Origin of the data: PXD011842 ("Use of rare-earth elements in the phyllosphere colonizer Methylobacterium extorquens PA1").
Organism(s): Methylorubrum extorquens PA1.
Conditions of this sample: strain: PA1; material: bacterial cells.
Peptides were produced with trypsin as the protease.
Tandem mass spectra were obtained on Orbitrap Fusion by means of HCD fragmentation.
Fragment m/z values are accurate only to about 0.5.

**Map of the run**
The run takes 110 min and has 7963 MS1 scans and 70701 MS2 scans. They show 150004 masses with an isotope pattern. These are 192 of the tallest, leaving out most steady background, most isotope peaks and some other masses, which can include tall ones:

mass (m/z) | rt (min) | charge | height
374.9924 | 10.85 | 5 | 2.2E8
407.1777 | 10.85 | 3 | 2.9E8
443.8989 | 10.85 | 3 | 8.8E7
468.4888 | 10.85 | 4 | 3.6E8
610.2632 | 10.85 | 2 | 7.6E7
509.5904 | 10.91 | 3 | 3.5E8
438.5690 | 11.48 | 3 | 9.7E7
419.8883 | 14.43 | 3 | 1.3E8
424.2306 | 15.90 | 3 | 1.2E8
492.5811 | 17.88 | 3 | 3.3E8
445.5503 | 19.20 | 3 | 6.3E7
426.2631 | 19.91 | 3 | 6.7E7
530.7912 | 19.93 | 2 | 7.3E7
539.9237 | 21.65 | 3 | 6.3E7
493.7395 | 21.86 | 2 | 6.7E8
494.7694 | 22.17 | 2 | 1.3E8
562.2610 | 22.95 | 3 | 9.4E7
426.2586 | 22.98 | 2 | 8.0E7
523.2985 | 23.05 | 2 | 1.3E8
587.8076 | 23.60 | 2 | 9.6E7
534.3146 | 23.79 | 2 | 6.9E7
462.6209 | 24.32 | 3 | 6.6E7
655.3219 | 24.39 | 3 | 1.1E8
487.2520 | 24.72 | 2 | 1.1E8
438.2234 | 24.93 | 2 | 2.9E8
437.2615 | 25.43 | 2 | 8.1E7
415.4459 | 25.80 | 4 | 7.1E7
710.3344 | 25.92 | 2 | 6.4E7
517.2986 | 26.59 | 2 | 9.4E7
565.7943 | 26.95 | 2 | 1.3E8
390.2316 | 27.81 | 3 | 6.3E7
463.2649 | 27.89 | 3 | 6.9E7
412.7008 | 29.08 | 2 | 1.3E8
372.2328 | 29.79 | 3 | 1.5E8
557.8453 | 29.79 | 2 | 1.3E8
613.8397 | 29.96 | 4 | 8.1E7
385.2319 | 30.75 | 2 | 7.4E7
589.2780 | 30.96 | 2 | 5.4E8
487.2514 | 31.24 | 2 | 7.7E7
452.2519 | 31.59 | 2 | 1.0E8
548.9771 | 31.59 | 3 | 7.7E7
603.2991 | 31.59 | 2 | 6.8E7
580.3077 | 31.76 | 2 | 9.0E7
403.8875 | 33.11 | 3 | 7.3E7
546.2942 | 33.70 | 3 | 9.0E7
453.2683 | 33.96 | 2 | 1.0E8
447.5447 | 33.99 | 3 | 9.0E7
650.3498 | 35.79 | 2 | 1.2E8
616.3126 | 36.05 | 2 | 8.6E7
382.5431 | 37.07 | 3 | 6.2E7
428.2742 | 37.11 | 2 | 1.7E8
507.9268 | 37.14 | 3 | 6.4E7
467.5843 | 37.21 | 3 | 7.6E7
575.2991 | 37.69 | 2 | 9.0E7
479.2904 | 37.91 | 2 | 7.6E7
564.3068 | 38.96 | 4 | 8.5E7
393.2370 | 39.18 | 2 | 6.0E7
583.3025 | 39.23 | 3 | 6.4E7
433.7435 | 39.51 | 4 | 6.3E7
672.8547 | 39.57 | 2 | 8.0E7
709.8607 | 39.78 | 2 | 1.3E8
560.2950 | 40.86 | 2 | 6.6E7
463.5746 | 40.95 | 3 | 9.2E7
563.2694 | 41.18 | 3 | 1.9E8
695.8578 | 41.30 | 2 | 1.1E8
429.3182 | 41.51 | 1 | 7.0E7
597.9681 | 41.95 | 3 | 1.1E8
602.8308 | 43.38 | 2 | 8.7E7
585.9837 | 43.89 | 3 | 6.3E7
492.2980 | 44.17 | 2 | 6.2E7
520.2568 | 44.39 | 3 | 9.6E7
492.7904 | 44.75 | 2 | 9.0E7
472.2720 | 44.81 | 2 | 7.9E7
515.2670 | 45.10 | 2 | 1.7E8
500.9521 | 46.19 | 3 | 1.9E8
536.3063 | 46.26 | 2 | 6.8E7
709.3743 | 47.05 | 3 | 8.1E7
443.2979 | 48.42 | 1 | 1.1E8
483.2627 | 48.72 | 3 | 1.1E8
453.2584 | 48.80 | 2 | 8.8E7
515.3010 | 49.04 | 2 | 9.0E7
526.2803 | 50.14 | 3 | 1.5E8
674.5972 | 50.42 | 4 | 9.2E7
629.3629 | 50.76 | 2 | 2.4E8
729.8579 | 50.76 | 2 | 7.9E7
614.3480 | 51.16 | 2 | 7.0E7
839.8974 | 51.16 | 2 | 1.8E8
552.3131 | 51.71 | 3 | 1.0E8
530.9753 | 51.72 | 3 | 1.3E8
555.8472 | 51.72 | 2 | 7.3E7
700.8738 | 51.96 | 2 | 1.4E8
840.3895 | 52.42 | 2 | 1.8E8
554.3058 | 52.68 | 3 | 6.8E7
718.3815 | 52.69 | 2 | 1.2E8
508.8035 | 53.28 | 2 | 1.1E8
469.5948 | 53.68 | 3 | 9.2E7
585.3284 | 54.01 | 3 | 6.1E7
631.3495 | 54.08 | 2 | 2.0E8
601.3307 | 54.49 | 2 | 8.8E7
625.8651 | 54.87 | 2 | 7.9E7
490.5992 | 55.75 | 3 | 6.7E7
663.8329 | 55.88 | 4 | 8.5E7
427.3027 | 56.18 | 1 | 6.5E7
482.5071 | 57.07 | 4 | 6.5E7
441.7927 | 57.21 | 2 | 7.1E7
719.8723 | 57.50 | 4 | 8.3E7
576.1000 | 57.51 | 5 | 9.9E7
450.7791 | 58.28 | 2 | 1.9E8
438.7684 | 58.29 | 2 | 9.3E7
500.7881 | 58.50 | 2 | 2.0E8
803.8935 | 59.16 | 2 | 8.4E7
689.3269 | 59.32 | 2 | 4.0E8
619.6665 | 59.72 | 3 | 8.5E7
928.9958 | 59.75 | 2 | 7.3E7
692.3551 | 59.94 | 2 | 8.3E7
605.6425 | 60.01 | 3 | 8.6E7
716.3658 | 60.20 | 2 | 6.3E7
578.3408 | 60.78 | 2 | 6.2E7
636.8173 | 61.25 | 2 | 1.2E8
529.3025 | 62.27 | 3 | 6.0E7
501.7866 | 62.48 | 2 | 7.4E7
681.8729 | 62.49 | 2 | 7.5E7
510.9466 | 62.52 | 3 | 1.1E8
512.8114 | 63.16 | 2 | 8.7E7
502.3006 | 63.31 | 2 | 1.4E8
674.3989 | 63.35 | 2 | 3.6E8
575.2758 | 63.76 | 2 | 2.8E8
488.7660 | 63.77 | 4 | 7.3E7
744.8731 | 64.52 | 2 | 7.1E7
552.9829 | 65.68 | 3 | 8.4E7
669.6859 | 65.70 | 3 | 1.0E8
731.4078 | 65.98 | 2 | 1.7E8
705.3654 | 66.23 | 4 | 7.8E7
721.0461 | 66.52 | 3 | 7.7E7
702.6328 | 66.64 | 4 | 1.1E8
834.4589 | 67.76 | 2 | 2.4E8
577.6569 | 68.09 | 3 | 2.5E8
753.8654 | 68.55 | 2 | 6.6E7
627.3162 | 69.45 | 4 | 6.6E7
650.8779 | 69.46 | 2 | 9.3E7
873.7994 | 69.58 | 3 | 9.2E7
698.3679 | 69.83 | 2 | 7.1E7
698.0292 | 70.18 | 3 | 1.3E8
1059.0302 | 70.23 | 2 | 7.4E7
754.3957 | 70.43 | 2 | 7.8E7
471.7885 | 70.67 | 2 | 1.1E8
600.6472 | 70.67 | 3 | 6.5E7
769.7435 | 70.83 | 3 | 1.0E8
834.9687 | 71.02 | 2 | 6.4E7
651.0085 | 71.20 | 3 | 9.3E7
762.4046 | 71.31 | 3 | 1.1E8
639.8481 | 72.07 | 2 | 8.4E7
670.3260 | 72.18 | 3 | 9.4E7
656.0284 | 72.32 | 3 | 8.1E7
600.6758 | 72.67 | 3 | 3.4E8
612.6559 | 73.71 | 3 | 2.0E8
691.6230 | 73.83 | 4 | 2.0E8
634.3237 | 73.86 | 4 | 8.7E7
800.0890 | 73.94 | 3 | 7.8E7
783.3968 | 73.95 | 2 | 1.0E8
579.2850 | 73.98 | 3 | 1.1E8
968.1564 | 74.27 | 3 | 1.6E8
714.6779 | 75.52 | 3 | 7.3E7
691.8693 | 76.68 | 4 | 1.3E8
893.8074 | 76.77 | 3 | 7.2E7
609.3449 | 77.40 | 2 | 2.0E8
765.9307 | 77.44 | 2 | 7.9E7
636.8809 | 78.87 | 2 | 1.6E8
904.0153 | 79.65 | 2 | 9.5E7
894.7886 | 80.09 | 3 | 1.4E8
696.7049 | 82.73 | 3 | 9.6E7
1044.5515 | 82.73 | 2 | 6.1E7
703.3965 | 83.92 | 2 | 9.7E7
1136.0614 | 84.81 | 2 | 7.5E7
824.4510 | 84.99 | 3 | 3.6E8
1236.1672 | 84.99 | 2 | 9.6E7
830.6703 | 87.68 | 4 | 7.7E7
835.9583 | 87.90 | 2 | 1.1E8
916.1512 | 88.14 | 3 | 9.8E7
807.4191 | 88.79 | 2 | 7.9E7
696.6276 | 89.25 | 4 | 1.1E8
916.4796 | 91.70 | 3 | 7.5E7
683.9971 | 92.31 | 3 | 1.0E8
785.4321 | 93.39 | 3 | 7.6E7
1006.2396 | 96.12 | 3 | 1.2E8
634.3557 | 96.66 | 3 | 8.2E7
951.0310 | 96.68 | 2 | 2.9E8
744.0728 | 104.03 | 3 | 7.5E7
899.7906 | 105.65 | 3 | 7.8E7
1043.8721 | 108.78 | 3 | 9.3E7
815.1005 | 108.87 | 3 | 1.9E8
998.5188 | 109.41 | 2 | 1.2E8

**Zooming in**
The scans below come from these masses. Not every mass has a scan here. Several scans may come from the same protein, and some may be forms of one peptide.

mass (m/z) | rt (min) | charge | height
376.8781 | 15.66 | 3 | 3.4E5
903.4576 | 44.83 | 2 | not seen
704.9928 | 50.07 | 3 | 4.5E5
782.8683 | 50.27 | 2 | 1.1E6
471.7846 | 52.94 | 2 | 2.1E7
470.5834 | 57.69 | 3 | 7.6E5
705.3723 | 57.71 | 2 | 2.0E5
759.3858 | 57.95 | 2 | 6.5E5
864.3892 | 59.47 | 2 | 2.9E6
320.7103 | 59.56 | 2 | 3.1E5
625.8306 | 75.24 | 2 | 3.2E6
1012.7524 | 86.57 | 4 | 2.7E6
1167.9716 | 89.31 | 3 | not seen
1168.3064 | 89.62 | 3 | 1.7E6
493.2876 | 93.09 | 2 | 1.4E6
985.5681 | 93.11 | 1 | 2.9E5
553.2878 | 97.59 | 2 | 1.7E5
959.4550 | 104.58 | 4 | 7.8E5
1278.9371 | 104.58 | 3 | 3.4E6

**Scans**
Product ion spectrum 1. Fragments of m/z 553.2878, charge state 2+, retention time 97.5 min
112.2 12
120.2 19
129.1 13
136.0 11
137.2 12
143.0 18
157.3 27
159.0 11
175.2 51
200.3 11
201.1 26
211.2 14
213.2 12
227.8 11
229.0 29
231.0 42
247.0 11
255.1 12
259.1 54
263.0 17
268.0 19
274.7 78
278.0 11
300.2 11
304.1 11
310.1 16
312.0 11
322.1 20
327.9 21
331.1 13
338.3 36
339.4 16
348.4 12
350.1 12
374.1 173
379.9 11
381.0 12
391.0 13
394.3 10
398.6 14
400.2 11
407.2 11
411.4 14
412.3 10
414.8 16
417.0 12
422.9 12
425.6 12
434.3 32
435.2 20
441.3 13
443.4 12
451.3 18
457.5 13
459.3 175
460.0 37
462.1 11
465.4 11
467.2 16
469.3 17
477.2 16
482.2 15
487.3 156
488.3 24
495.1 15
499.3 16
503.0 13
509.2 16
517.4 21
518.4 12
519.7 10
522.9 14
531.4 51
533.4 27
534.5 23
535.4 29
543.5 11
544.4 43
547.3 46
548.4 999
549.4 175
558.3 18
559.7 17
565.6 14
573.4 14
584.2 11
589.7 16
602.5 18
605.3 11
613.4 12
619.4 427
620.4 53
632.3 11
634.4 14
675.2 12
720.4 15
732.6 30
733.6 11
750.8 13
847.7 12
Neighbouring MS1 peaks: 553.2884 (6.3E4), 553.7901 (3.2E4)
First choice: [Gln->pyro-Glu]-QFDLAPLYR
Posterior probability: 99%
Identified fragments: {"175.2": "y1+", "338.3": "y2+", "548.4": "y4+", "274.7": "y4++", "619.4": "y5+", "732.6": "y6+", "259.1": "b2+", "374.1": "b3+", "487.3": "b4+", "157.3": "y1-H2O+", "434.3": "y3-NH3+", "531.4": "y4-NH3+", "231.0": "a2+", "459.3": "a4+", "544.4": "p-H2O++", "488.3": "b4+ isotope", "549.4": "y4+ isotope", "620.4": "y5+ isotope", "733.6": "y6+ isotope"}

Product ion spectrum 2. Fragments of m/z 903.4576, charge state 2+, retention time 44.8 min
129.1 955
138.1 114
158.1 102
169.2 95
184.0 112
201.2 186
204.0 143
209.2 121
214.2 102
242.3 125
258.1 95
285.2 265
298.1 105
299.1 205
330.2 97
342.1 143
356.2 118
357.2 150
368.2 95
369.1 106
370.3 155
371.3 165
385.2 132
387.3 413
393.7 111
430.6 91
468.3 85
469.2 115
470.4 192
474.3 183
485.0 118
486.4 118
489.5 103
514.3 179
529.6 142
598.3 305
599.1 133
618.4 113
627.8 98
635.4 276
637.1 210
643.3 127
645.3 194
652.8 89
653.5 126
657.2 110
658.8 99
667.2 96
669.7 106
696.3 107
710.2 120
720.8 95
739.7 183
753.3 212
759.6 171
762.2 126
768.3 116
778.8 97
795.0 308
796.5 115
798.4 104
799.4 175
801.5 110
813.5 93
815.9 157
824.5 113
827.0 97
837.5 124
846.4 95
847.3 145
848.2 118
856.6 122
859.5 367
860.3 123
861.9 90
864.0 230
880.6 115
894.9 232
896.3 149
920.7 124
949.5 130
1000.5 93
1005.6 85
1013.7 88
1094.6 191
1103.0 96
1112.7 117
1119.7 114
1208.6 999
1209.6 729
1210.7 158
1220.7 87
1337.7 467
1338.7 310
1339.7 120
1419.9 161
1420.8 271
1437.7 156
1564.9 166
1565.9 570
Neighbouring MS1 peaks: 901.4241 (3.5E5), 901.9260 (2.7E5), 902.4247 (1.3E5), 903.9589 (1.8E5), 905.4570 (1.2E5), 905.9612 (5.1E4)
First choice: LKGAVEPYFREEPAEA
Posterior probability: 99%
Identified fragments: {"387.3": "y4+", "645.3": "y6+", "801.5": "y7+", "1208.6": "y10+", "1337.7": "y11+", "1564.9": "y14+", "242.3": "b2+", "299.1": "b3+", "370.3": "b4+", "469.2": "b5+", "598.3": "b6+", "1005.6": "b9+", "1419.9": "b12+", "214.2": "a2+", "1209.6": "y10+ isotope", "1338.7": "y11+ isotope"}

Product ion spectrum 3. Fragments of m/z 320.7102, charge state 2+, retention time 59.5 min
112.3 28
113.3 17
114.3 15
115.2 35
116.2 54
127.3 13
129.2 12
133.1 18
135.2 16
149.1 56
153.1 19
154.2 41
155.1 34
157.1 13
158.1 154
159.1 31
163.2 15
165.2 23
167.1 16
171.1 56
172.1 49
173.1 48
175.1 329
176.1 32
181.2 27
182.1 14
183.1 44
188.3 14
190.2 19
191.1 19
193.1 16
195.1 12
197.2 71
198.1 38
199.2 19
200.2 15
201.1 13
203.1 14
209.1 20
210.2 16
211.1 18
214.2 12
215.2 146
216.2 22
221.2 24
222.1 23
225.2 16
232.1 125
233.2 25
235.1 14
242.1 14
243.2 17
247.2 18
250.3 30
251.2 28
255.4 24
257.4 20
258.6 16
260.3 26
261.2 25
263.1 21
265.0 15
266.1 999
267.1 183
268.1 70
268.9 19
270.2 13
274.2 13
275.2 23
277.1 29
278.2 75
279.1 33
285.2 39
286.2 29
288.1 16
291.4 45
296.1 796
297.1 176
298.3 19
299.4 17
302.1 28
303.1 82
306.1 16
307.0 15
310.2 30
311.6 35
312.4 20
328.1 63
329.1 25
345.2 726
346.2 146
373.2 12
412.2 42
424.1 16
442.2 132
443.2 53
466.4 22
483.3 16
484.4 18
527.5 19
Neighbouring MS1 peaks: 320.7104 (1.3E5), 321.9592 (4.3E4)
First choice: unidentified

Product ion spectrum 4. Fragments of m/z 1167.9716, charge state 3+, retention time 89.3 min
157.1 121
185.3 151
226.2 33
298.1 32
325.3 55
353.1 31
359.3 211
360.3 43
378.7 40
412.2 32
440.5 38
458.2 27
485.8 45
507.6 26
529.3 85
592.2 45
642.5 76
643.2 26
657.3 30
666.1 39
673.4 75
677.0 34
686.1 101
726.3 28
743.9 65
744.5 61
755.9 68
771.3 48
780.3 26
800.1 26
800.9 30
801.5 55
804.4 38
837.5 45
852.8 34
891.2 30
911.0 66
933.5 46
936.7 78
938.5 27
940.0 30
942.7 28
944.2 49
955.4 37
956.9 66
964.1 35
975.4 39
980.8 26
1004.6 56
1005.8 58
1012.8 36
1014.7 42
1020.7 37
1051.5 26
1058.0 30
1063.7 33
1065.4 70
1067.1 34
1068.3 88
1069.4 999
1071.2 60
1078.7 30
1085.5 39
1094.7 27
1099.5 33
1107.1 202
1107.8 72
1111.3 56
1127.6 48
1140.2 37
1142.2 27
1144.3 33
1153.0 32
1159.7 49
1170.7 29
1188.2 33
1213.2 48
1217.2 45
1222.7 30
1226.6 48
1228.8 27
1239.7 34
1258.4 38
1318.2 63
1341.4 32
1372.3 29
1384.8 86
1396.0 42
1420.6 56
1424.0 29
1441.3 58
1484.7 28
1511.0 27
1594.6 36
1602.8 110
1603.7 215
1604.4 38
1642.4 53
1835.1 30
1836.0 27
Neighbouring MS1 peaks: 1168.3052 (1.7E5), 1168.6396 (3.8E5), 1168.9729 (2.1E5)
First choice: AIIPGAVISVRPVGVLVMEDDGGEDEKIIAVPSR
Posterior probability: 99%
Identified fragments: {"359.3": "y3+", "529.3": "y5+", "642.5": "y6+", "1012.8": "y9+", "1127.6": "y10+", "1213.2": "y23++", "1602.8": "y31++", "1069.4": "y31+++", "185.3": "b2+", "1188.2": "b24++", "157.1": "a2+ or y1-H2O+", "686.1": "y13++ or y19-H2O+++", "360.3": "y3+ isotope"}

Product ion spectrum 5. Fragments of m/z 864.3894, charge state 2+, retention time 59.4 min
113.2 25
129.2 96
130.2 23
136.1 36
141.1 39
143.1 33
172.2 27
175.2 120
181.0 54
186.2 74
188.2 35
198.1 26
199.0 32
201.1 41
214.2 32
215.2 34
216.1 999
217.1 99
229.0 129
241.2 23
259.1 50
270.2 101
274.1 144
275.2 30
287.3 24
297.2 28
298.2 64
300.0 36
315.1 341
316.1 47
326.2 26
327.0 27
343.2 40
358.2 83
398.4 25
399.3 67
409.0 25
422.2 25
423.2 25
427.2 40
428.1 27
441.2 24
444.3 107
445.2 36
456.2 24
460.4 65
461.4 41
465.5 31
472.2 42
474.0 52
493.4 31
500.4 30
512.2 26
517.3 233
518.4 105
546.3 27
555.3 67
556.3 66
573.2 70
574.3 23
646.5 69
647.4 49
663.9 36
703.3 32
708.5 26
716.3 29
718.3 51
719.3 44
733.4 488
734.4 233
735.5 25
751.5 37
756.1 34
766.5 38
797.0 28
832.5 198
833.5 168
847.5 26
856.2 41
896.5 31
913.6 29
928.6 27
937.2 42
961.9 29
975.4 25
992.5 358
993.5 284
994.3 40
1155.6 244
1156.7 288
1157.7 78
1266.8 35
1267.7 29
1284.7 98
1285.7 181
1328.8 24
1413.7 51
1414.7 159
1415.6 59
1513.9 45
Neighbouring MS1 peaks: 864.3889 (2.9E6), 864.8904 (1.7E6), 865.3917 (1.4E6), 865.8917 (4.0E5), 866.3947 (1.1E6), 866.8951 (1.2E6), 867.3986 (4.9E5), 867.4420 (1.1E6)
First choice: TNVEEYC[Carbamidomethyl]VSEGWVR
Posterior probability: 99%
Identified fragments: {"175.2": "y1+", "274.1": "y2+", "460.4": "y3+", "517.3": "y4+", "646.5": "y5+", "733.4": "y6+", "832.5": "y7+", "992.5": "y8+", "1155.6": "y9+", "1284.7": "y10+", "1413.7": "y11+", "216.1": "b2+", "315.1": "b3+", "444.3": "b4+", "896.5": "b7+", "500.4": "y4-NH3+", "198.1": "b2-H2O+", "297.2": "b3-H2O+", "298.2": "b3-NH3+", "427.2": "b4-NH3+", "555.3": "b5-H2O+", "718.3": "b6-H2O+", "188.2": "a2+", "287.3": "a3+", "136.1": "imm Y", "445.2": "b4+ isotope", "518.4": "y4+ isotope", "734.4": "y6+ isotope", "993.5": "y8+ isotope"}

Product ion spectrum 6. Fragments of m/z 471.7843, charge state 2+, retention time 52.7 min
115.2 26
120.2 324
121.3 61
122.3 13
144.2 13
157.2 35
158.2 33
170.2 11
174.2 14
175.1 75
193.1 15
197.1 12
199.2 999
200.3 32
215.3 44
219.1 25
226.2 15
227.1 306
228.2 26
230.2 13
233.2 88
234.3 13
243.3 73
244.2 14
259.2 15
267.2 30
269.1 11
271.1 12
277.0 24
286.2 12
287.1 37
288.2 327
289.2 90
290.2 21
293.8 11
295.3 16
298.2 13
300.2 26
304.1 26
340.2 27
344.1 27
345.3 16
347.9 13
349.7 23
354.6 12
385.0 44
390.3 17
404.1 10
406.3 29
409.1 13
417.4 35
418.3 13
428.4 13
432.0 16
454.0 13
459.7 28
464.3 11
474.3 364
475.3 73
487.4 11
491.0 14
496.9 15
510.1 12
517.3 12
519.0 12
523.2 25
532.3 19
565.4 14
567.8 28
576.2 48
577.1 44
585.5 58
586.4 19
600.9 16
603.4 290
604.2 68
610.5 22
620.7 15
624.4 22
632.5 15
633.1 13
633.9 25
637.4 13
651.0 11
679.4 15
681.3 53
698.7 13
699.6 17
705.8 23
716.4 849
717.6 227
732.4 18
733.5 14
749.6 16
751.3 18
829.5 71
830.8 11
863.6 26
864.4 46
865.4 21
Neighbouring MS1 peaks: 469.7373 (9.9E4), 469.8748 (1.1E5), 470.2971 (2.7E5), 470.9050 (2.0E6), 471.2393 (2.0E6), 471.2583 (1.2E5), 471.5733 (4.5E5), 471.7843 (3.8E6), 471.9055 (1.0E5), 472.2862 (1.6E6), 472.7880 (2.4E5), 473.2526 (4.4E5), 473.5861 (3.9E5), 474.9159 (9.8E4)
First choice: LILEGIER
Posterior probability: 99%
Identified fragments: {"175.1": "y1+", "304.1": "y2+", "474.3": "y4+", "603.4": "y5+", "716.4": "y6+", "829.5": "y7+", "227.1": "b2+", "340.2": "b3+", "157.2": "y1-H2O+", "287.1": "y2-NH3+", "199.2": "a2+", "475.3": "y4+ isotope", "604.2": "y5+ isotope"}

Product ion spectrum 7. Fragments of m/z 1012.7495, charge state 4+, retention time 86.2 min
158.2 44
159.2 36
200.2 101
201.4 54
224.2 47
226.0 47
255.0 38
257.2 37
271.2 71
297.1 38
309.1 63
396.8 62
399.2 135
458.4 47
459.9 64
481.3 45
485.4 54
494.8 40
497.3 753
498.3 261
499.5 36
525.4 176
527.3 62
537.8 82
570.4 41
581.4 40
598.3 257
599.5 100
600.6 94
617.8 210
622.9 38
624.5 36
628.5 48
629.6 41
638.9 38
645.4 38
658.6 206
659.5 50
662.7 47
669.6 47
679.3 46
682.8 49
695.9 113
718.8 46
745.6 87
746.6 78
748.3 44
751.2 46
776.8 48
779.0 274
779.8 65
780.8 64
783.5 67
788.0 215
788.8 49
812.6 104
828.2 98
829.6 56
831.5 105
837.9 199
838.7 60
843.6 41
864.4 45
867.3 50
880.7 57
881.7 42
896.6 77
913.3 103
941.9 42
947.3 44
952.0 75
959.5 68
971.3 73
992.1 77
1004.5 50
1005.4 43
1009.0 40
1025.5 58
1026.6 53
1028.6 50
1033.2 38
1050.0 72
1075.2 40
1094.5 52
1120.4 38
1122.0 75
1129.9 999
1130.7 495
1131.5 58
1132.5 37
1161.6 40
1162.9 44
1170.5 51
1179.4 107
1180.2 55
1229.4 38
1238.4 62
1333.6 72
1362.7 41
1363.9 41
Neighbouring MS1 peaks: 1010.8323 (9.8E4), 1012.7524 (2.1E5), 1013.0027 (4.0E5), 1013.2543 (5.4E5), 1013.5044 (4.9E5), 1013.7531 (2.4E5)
First choice: no reliable match

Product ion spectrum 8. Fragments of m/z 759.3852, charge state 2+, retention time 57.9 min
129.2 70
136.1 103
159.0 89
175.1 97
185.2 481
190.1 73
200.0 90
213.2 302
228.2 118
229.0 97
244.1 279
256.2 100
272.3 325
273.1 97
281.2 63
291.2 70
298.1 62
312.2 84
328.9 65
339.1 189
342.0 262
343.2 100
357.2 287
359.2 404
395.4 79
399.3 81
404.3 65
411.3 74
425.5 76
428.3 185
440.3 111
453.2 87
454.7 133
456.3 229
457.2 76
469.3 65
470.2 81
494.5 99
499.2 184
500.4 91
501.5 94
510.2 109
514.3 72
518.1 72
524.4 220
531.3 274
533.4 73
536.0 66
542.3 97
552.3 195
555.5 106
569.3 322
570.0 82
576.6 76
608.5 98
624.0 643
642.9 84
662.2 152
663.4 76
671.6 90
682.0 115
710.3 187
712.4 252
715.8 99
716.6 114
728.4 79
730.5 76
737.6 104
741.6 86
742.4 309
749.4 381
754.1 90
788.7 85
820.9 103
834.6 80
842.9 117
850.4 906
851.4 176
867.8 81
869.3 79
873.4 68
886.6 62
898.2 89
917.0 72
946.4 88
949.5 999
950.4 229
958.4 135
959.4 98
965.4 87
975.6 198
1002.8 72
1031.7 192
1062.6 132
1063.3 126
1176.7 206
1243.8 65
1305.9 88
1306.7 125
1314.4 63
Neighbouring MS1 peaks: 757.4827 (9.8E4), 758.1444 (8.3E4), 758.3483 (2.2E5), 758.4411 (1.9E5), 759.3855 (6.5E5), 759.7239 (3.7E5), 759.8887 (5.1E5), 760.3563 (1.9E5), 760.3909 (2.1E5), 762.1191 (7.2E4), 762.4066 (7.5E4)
First choice: LVENIVTSMGDSPR
Posterior probability: 99%
Identified fragments: {"175.1": "y1+", "272.3": "y2+", "359.2": "y3+", "531.3": "y5+", "662.2": "y6+", "749.4": "y7+", "850.4": "y8+", "949.5": "y9+", "1062.6": "y10+", "1176.7": "y11+", "213.2": "b2+", "456.3": "b4+", "569.3": "b5+", "514.3": "y5-NH3+", "552.3": "b5-NH3+", "185.2": "a2+", "428.3": "a4+", "663.4": "y6+ isotope", "851.4": "y8+ isotope", "950.4": "y9+ isotope"}

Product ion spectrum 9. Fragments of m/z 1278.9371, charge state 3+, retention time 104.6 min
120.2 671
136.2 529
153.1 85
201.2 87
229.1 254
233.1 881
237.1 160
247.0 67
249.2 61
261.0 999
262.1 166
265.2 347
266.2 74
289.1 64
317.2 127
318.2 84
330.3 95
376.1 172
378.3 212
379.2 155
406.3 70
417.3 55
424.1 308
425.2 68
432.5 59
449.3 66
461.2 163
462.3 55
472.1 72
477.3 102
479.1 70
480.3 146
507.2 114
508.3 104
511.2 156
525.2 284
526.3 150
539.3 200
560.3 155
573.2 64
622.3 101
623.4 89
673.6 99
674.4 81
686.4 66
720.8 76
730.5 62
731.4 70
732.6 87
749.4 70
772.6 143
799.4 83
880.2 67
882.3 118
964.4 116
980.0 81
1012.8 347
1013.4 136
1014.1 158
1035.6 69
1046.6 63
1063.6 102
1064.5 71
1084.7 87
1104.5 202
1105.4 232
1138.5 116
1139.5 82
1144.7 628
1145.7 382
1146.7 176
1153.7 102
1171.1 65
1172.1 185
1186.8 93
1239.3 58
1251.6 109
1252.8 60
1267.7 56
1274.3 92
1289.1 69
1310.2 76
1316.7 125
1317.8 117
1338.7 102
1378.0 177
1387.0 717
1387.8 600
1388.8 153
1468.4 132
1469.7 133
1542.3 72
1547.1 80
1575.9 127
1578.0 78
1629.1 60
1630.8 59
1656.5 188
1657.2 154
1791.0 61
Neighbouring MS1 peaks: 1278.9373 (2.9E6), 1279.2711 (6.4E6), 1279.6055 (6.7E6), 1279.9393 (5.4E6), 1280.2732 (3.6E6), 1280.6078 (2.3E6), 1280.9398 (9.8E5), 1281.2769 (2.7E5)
First choice: FLYTPMFYPGNYGFIPHTLSGDGDPC[Carbamidomethyl]DVLVANTR
Posterior probability: 99%
Identified fragments: {"461.2": "y4+", "560.3": "y5+", "772.6": "y7+", "1144.7": "y10+", "1316.7": "y12+", "1575.9": "y15+", "964.4": "y18++", "1012.8": "y19++", "1171.1": "y22++", "1387.0": "y26++", "1468.4": "y27++", "1104.5": "y30+++", "261.0": "b2+", "424.1": "b3+", "525.2": "b4+", "622.3": "b5+", "1063.6": "b8+", "406.3": "b3-H2O+", "507.2": "b4-H2O+", "882.3": "b7-H2O+", "233.1": "a2+", "120.2": "imm F", "136.2": "imm Y", "425.2": "b3+ isotope", "462.3": "y4+ isotope", "1064.5": "b8+ isotope", "1145.7": "y10+ isotope", "1317.8": "y12+ isotope"}

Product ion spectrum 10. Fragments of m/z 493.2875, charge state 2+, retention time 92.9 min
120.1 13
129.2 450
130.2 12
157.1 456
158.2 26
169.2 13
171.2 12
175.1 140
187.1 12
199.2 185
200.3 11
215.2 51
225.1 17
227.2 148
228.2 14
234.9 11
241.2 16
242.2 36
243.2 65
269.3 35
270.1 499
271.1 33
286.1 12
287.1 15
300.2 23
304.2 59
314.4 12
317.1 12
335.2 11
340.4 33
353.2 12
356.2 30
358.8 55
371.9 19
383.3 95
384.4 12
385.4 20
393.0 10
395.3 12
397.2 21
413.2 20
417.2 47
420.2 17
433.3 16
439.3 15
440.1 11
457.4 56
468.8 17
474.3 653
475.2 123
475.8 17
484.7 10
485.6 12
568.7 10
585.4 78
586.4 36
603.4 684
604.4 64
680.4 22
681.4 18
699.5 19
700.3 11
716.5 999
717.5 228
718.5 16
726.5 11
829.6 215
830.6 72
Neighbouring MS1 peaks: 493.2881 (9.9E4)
Relative to scan 6, the neutral mass is about 43.01 Da heavier. Shared peaks include that scan's y1+, y2+, y4+, y5+, y6+ and y7+. Shifted by that mass: scan 6's b2+ to 270.1, b3+ to 383.3.
First choice: [Carbamyl]-LILEGIER
Posterior probability: 90%
Identified fragments: {"175.1": "y1+", "304.2": "y2+", "417.2": "y3+", "474.3": "y4+", "603.4": "y5+", "716.5": "y6+", "358.8": "y6++", "829.6": "y7+", "157.1": "b1+", "270.1": "b2+", "383.3": "b3+", "585.4": "y5-H2O+", "129.2": "a1+", "242.2": "a2+", "384.4": "b3+ isotope", "475.2": "y4+ isotope", "604.4": "y5+ isotope", "717.5": "y6+ isotope", "830.6": "y7+ isotope"}

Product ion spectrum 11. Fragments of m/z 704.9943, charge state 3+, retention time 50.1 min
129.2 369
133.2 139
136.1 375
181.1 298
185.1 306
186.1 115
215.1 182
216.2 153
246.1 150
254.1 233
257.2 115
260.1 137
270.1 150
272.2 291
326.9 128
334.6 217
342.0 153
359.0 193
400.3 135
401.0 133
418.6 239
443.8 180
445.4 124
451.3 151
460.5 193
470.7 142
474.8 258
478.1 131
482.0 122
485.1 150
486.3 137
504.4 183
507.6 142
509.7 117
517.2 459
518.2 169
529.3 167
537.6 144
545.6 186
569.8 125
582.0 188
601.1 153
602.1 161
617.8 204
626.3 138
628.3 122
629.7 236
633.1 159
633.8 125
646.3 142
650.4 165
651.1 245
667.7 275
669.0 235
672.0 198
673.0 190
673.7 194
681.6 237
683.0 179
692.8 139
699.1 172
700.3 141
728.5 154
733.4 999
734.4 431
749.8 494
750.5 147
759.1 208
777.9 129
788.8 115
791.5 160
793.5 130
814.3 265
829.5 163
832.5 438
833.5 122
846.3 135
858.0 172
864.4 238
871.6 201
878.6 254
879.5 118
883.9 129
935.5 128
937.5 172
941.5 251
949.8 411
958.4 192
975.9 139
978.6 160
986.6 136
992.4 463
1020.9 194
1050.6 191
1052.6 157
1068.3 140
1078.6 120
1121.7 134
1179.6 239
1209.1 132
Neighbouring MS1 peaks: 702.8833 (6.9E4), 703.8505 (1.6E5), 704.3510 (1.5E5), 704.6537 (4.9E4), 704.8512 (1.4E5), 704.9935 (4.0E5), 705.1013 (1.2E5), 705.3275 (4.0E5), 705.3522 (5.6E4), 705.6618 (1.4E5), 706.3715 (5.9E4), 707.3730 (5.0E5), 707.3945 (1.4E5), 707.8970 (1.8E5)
Against scan 5, the neutral mass is about 385.20 Da heavier. Shared peaks include that scan's y4+, y5+, y6+, y7+ and y8+. Shifted by that mass: that scan's b4+ to 829.5 (b8+ here).
First choice: GAEKTNVEEYC[Carbamidomethyl]VSEGWVR
Posterior probability: 99%
Identified fragments: {"517.2": "y4+", "646.3": "y5+", "733.4": "y6+", "832.5": "y7+", "992.4": "y8+", "864.4": "y14++", "129.2": "b2+", "829.5": "b8+", "958.4": "b9+", "136.1": "imm Y", "518.2": "y4+ isotope", "833.5": "y7+ isotope"}

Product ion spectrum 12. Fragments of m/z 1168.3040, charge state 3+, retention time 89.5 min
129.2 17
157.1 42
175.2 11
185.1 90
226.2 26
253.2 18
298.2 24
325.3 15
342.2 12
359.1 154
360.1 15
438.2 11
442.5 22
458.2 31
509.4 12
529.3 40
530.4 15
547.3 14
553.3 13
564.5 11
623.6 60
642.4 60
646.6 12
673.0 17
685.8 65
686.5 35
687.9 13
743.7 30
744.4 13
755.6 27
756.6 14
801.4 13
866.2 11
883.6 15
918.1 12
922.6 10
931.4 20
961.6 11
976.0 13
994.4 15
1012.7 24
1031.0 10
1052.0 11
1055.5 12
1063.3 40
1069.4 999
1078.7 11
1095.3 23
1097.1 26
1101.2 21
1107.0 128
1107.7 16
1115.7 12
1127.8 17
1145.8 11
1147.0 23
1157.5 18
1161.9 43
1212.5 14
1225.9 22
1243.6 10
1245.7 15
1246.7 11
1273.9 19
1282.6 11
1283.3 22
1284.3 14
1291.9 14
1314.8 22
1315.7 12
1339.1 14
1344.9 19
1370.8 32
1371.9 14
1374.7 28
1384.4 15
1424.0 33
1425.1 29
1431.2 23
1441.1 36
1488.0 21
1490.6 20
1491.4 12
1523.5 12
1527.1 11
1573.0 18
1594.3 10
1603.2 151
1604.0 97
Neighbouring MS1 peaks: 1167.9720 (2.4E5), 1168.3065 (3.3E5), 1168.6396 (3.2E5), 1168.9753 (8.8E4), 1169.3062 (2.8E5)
First choice: unassigned

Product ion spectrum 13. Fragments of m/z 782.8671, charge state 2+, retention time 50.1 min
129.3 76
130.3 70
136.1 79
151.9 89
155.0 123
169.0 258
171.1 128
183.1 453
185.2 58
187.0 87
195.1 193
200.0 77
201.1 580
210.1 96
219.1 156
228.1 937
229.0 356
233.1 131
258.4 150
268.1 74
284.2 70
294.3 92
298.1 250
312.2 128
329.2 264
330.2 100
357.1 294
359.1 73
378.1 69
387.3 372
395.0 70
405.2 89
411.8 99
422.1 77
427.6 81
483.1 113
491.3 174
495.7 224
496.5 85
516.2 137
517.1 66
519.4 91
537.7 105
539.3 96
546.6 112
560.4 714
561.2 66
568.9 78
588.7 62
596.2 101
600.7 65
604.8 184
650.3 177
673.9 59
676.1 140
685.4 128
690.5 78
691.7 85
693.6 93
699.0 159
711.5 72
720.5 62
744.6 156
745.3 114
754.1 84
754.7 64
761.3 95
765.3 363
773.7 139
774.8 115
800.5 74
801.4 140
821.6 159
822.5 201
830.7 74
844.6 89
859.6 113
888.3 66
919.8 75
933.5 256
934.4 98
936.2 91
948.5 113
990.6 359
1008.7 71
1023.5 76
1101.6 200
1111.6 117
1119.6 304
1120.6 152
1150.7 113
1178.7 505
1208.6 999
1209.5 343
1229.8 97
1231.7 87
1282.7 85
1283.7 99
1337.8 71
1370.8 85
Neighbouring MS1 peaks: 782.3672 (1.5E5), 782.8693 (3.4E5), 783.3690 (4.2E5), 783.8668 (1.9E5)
Against scan 2, this peptide measures about 241.18 Da lighter. The peaks in common include that scan's y4+, y7+, y10+ and y11+. Shifted by that mass: scan 2's b4+ to 129.3 (b2+ here), b5+ to 228.1 (b3+ here), b6+ to 357.1 (b4+ here), b12+ to 1178.7 (b10+ here).
First choice: GAVEPYFREEPAEA
Posterior probability: 99%
Identified fragments: {"219.1": "y2+", "387.3": "y4+", "516.2": "y5+", "801.4": "y7+", "948.5": "y8+", "1111.6": "y9+", "1208.6": "y10+", "604.8": "y10++", "1337.8": "y11+", "754.7": "y13++", "129.3": "b2+", "228.1": "b3+", "357.1": "b4+", "1178.7": "b10+", "673.9": "b12++", "201.1": "y2-H2O+", "210.1": "b3-H2O+", "200.0": "a3+", "329.2": "a4+", "136.1": "imm Y", "1209.5": "y10+ isotope"}

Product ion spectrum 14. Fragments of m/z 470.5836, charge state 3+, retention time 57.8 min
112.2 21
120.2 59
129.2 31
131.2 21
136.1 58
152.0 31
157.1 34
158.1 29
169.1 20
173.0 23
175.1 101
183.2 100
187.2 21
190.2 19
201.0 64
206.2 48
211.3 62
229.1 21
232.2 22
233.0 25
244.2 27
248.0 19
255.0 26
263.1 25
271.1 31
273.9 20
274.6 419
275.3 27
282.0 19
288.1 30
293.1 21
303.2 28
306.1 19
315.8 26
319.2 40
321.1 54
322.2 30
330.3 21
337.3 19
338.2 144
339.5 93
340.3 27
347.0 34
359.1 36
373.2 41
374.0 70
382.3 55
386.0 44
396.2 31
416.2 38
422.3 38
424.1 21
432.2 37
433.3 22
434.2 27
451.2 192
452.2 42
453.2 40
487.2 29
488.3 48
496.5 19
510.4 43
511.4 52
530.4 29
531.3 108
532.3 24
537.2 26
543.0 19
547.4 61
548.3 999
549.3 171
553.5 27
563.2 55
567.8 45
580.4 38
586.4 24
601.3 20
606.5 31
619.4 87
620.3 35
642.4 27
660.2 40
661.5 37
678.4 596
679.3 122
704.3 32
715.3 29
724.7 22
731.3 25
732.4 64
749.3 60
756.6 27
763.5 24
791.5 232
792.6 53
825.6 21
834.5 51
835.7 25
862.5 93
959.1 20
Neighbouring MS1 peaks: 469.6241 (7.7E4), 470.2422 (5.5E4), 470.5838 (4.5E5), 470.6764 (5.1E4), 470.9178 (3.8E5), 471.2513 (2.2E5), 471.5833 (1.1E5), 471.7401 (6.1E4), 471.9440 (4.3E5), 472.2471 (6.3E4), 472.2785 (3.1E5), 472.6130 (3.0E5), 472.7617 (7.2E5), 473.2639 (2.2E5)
Relative to scan 1, the neutral mass is about 304.17 Da heavier. Shared peaks include scan 1's y1+, y2+, y4+, y4++, y5+ and y6+. Moved by the same mass: that scan's b2+ to 563.2 (b4+ here), b3+ to 678.4 (b5+ here), b4+ to 791.5 (b6+ here).
First choice: MRQFDLAPLYR
Posterior probability: 99%
Identified fragments: {"175.1": "y1+", "338.2": "y2+", "451.2": "y3+", "548.3": "y4+", "274.6": "y4++", "619.4": "y5+", "732.4": "y6+", "288.1": "b2+", "416.2": "b3+", "563.2": "b4+", "678.4": "b5+", "339.5": "b5++", "791.5": "b6+", "862.5": "b7+", "531.3": "y4-NH3+", "120.2": "imm F", "136.1": "imm Y", "452.2": "y3+ isotope", "532.3": "y4-NH3+ isotope", "549.3": "y4+ isotope", "620.3": "y5+ isotope", "679.3": "b5+ isotope", "792.6": "b6+ isotope"}

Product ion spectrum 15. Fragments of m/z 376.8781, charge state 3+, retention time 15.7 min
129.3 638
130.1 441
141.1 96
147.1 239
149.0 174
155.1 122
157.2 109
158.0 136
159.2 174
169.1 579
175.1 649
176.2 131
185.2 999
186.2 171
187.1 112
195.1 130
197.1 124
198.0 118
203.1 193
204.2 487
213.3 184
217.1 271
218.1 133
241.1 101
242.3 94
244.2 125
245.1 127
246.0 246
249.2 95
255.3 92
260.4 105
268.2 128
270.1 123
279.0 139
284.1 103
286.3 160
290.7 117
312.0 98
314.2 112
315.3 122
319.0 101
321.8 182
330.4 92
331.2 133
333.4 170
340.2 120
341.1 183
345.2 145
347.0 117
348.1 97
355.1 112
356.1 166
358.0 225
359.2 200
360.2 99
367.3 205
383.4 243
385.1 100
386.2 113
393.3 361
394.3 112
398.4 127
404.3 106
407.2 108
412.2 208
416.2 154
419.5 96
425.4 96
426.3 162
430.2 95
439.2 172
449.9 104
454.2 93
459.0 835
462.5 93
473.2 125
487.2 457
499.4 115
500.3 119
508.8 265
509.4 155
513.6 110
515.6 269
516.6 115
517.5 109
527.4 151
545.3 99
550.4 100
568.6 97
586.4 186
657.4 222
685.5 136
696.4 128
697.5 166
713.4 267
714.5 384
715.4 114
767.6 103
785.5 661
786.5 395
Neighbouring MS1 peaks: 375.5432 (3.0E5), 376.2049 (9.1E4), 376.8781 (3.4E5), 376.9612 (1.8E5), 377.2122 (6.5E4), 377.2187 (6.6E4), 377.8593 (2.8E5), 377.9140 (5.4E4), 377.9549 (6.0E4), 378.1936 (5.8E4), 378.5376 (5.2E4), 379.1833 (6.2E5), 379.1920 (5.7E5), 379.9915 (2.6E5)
First choice: VLMAQRPEGK
Posterior probability: 99%
Identified fragments: {"147.1": "y1+", "204.2": "y2+", "430.2": "y4+", "586.4": "y5+", "714.5": "y6+", "358.0": "y6++", "785.5": "y7+", "393.3": "y7++", "459.0": "y8++", "213.3": "b2+", "129.3": "y1-H2O+", "185.2": "a2+", "715.4": "y6+ isotope", "786.5": "y7+ isotope"}

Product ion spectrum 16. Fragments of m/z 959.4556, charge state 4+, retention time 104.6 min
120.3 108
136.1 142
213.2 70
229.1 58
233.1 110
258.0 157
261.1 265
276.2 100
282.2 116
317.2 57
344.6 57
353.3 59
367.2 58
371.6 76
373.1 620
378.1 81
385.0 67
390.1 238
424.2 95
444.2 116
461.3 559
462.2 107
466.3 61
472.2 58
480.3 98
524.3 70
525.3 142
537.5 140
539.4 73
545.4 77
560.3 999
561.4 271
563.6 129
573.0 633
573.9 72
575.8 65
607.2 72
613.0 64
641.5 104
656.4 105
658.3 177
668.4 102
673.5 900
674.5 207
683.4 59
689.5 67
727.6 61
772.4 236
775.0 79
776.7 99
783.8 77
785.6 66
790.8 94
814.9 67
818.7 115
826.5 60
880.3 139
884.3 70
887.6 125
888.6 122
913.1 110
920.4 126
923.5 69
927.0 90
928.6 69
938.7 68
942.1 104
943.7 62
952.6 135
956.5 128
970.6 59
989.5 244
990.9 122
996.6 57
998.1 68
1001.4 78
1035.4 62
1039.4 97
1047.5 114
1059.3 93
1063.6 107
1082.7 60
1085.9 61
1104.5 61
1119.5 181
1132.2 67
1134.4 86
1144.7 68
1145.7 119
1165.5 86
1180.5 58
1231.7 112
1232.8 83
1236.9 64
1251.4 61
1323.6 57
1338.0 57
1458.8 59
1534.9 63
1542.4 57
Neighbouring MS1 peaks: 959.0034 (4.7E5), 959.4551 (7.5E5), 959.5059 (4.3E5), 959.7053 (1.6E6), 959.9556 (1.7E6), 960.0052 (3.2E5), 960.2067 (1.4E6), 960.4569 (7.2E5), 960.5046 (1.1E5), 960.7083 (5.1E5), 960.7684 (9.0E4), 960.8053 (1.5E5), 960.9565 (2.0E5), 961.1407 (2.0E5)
Same neutral mass as scan 9, at another charge and at about the same time. Shared peaks include that scan's b2+, b3+, b4+, b8+, y4+, y5+, y7+ and y10+.
First choice: FLYTPMFYPGNYGFIPHTLSGDGDPC[Carbamidomethyl]DVLVANTR
Posterior probability: 90%
Identified fragments: {"276.2": "y2+", "390.1": "y3+", "461.3": "y4+", "560.3": "y5+", "673.5": "y6+", "772.4": "y7+", "887.6": "y8+", "1047.5": "y9+", "524.3": "y9++", "1144.7": "y10+", "573.0": "y10++", "261.1": "b2+", "424.2": "b3+", "525.3": "b4+", "1063.6": "b8+", "373.1": "y3-NH3+", "656.4": "y6-NH3+", "233.1": "a2+", "444.2": "y4-NH3+ or y8++", "136.1": "imm Y", "462.2": "y4+ isotope", "561.4": "y5+ isotope", "674.5": "y6+ isotope"}

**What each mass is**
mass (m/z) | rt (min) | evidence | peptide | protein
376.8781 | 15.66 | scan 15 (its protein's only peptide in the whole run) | VLMAQRPEGK | nudG (rests on one peptide)
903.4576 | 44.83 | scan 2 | LKGAVEPYFREEPAEA | DUF3297 family protein (A0A1S1P7L2)
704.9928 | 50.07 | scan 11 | GAEKTNVEEYC[Carbamidomethyl]VSEGWVR | DUF3297 family protein (A0A1S1P7L2)
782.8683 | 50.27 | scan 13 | GAVEPYFREEPAEA | DUF3297 family protein (A0A1S1P7L2)
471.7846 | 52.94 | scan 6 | LILEGIER | ppa
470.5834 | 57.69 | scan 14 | MRQFDLAPLYR | Heat shock protein Hsp20 (B7KTG1)
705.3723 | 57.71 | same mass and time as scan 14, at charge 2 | MRQFDLAPLYR | Heat shock protein Hsp20 (B7KTG1)
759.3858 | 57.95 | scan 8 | LVENIVTSMGDSPR | catalase (A0A1S1P8Z5)
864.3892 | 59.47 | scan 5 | TNVEEYC[Carbamidomethyl]VSEGWVR | DUF3297 family protein (A0A1S1P7L2)
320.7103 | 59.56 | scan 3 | no label | -
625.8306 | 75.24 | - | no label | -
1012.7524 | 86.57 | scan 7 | no label | -
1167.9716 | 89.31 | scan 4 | AIIPGAVISVRPVGVLVMEDDGGEDEKIIAVPSR | ppa
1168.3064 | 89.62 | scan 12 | no label | -
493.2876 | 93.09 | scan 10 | [Carbamyl]-LILEGIER | ppa
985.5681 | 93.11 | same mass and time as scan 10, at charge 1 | [Carbamyl]-LILEGIER | ppa
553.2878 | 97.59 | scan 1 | [Gln->pyro-Glu]-QFDLAPLYR | Heat shock protein Hsp20 (B7KTG1)
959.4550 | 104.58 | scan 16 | FLYTPMFYPGNYGFIPHTLSGDGDPC[Carbamidomethyl]DVLVANTR | ppa
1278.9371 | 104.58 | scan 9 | FLYTPMFYPGNYGFIPHTLSGDGDPC[Carbamidomethyl]DVLVANTR | ppa

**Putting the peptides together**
- Scans 1 and 14: 2 peptides of Heat shock protein Hsp20 (Mchl_5016, B7KTG1, Methylorubrum extorquens). These scans cover residues 1-11 of its 156 residues.
- Scans 2, 5, 11 and 13: 4 peptides of DUF3297 family protein (BK022_07320, A0A1S1P7L2, Methylorubrum extorquens). These scans cover residues 33-50 and 68-83 of its 83 residues.
- Scans 4, 6, 9, 10 and 16: 3 peptides of Inorganic pyrophosphatase (ppa, A0A1S1P3D7, Methylorubrum extorquens). These scans cover residues 45-112 and 165-172 of its 179 residues.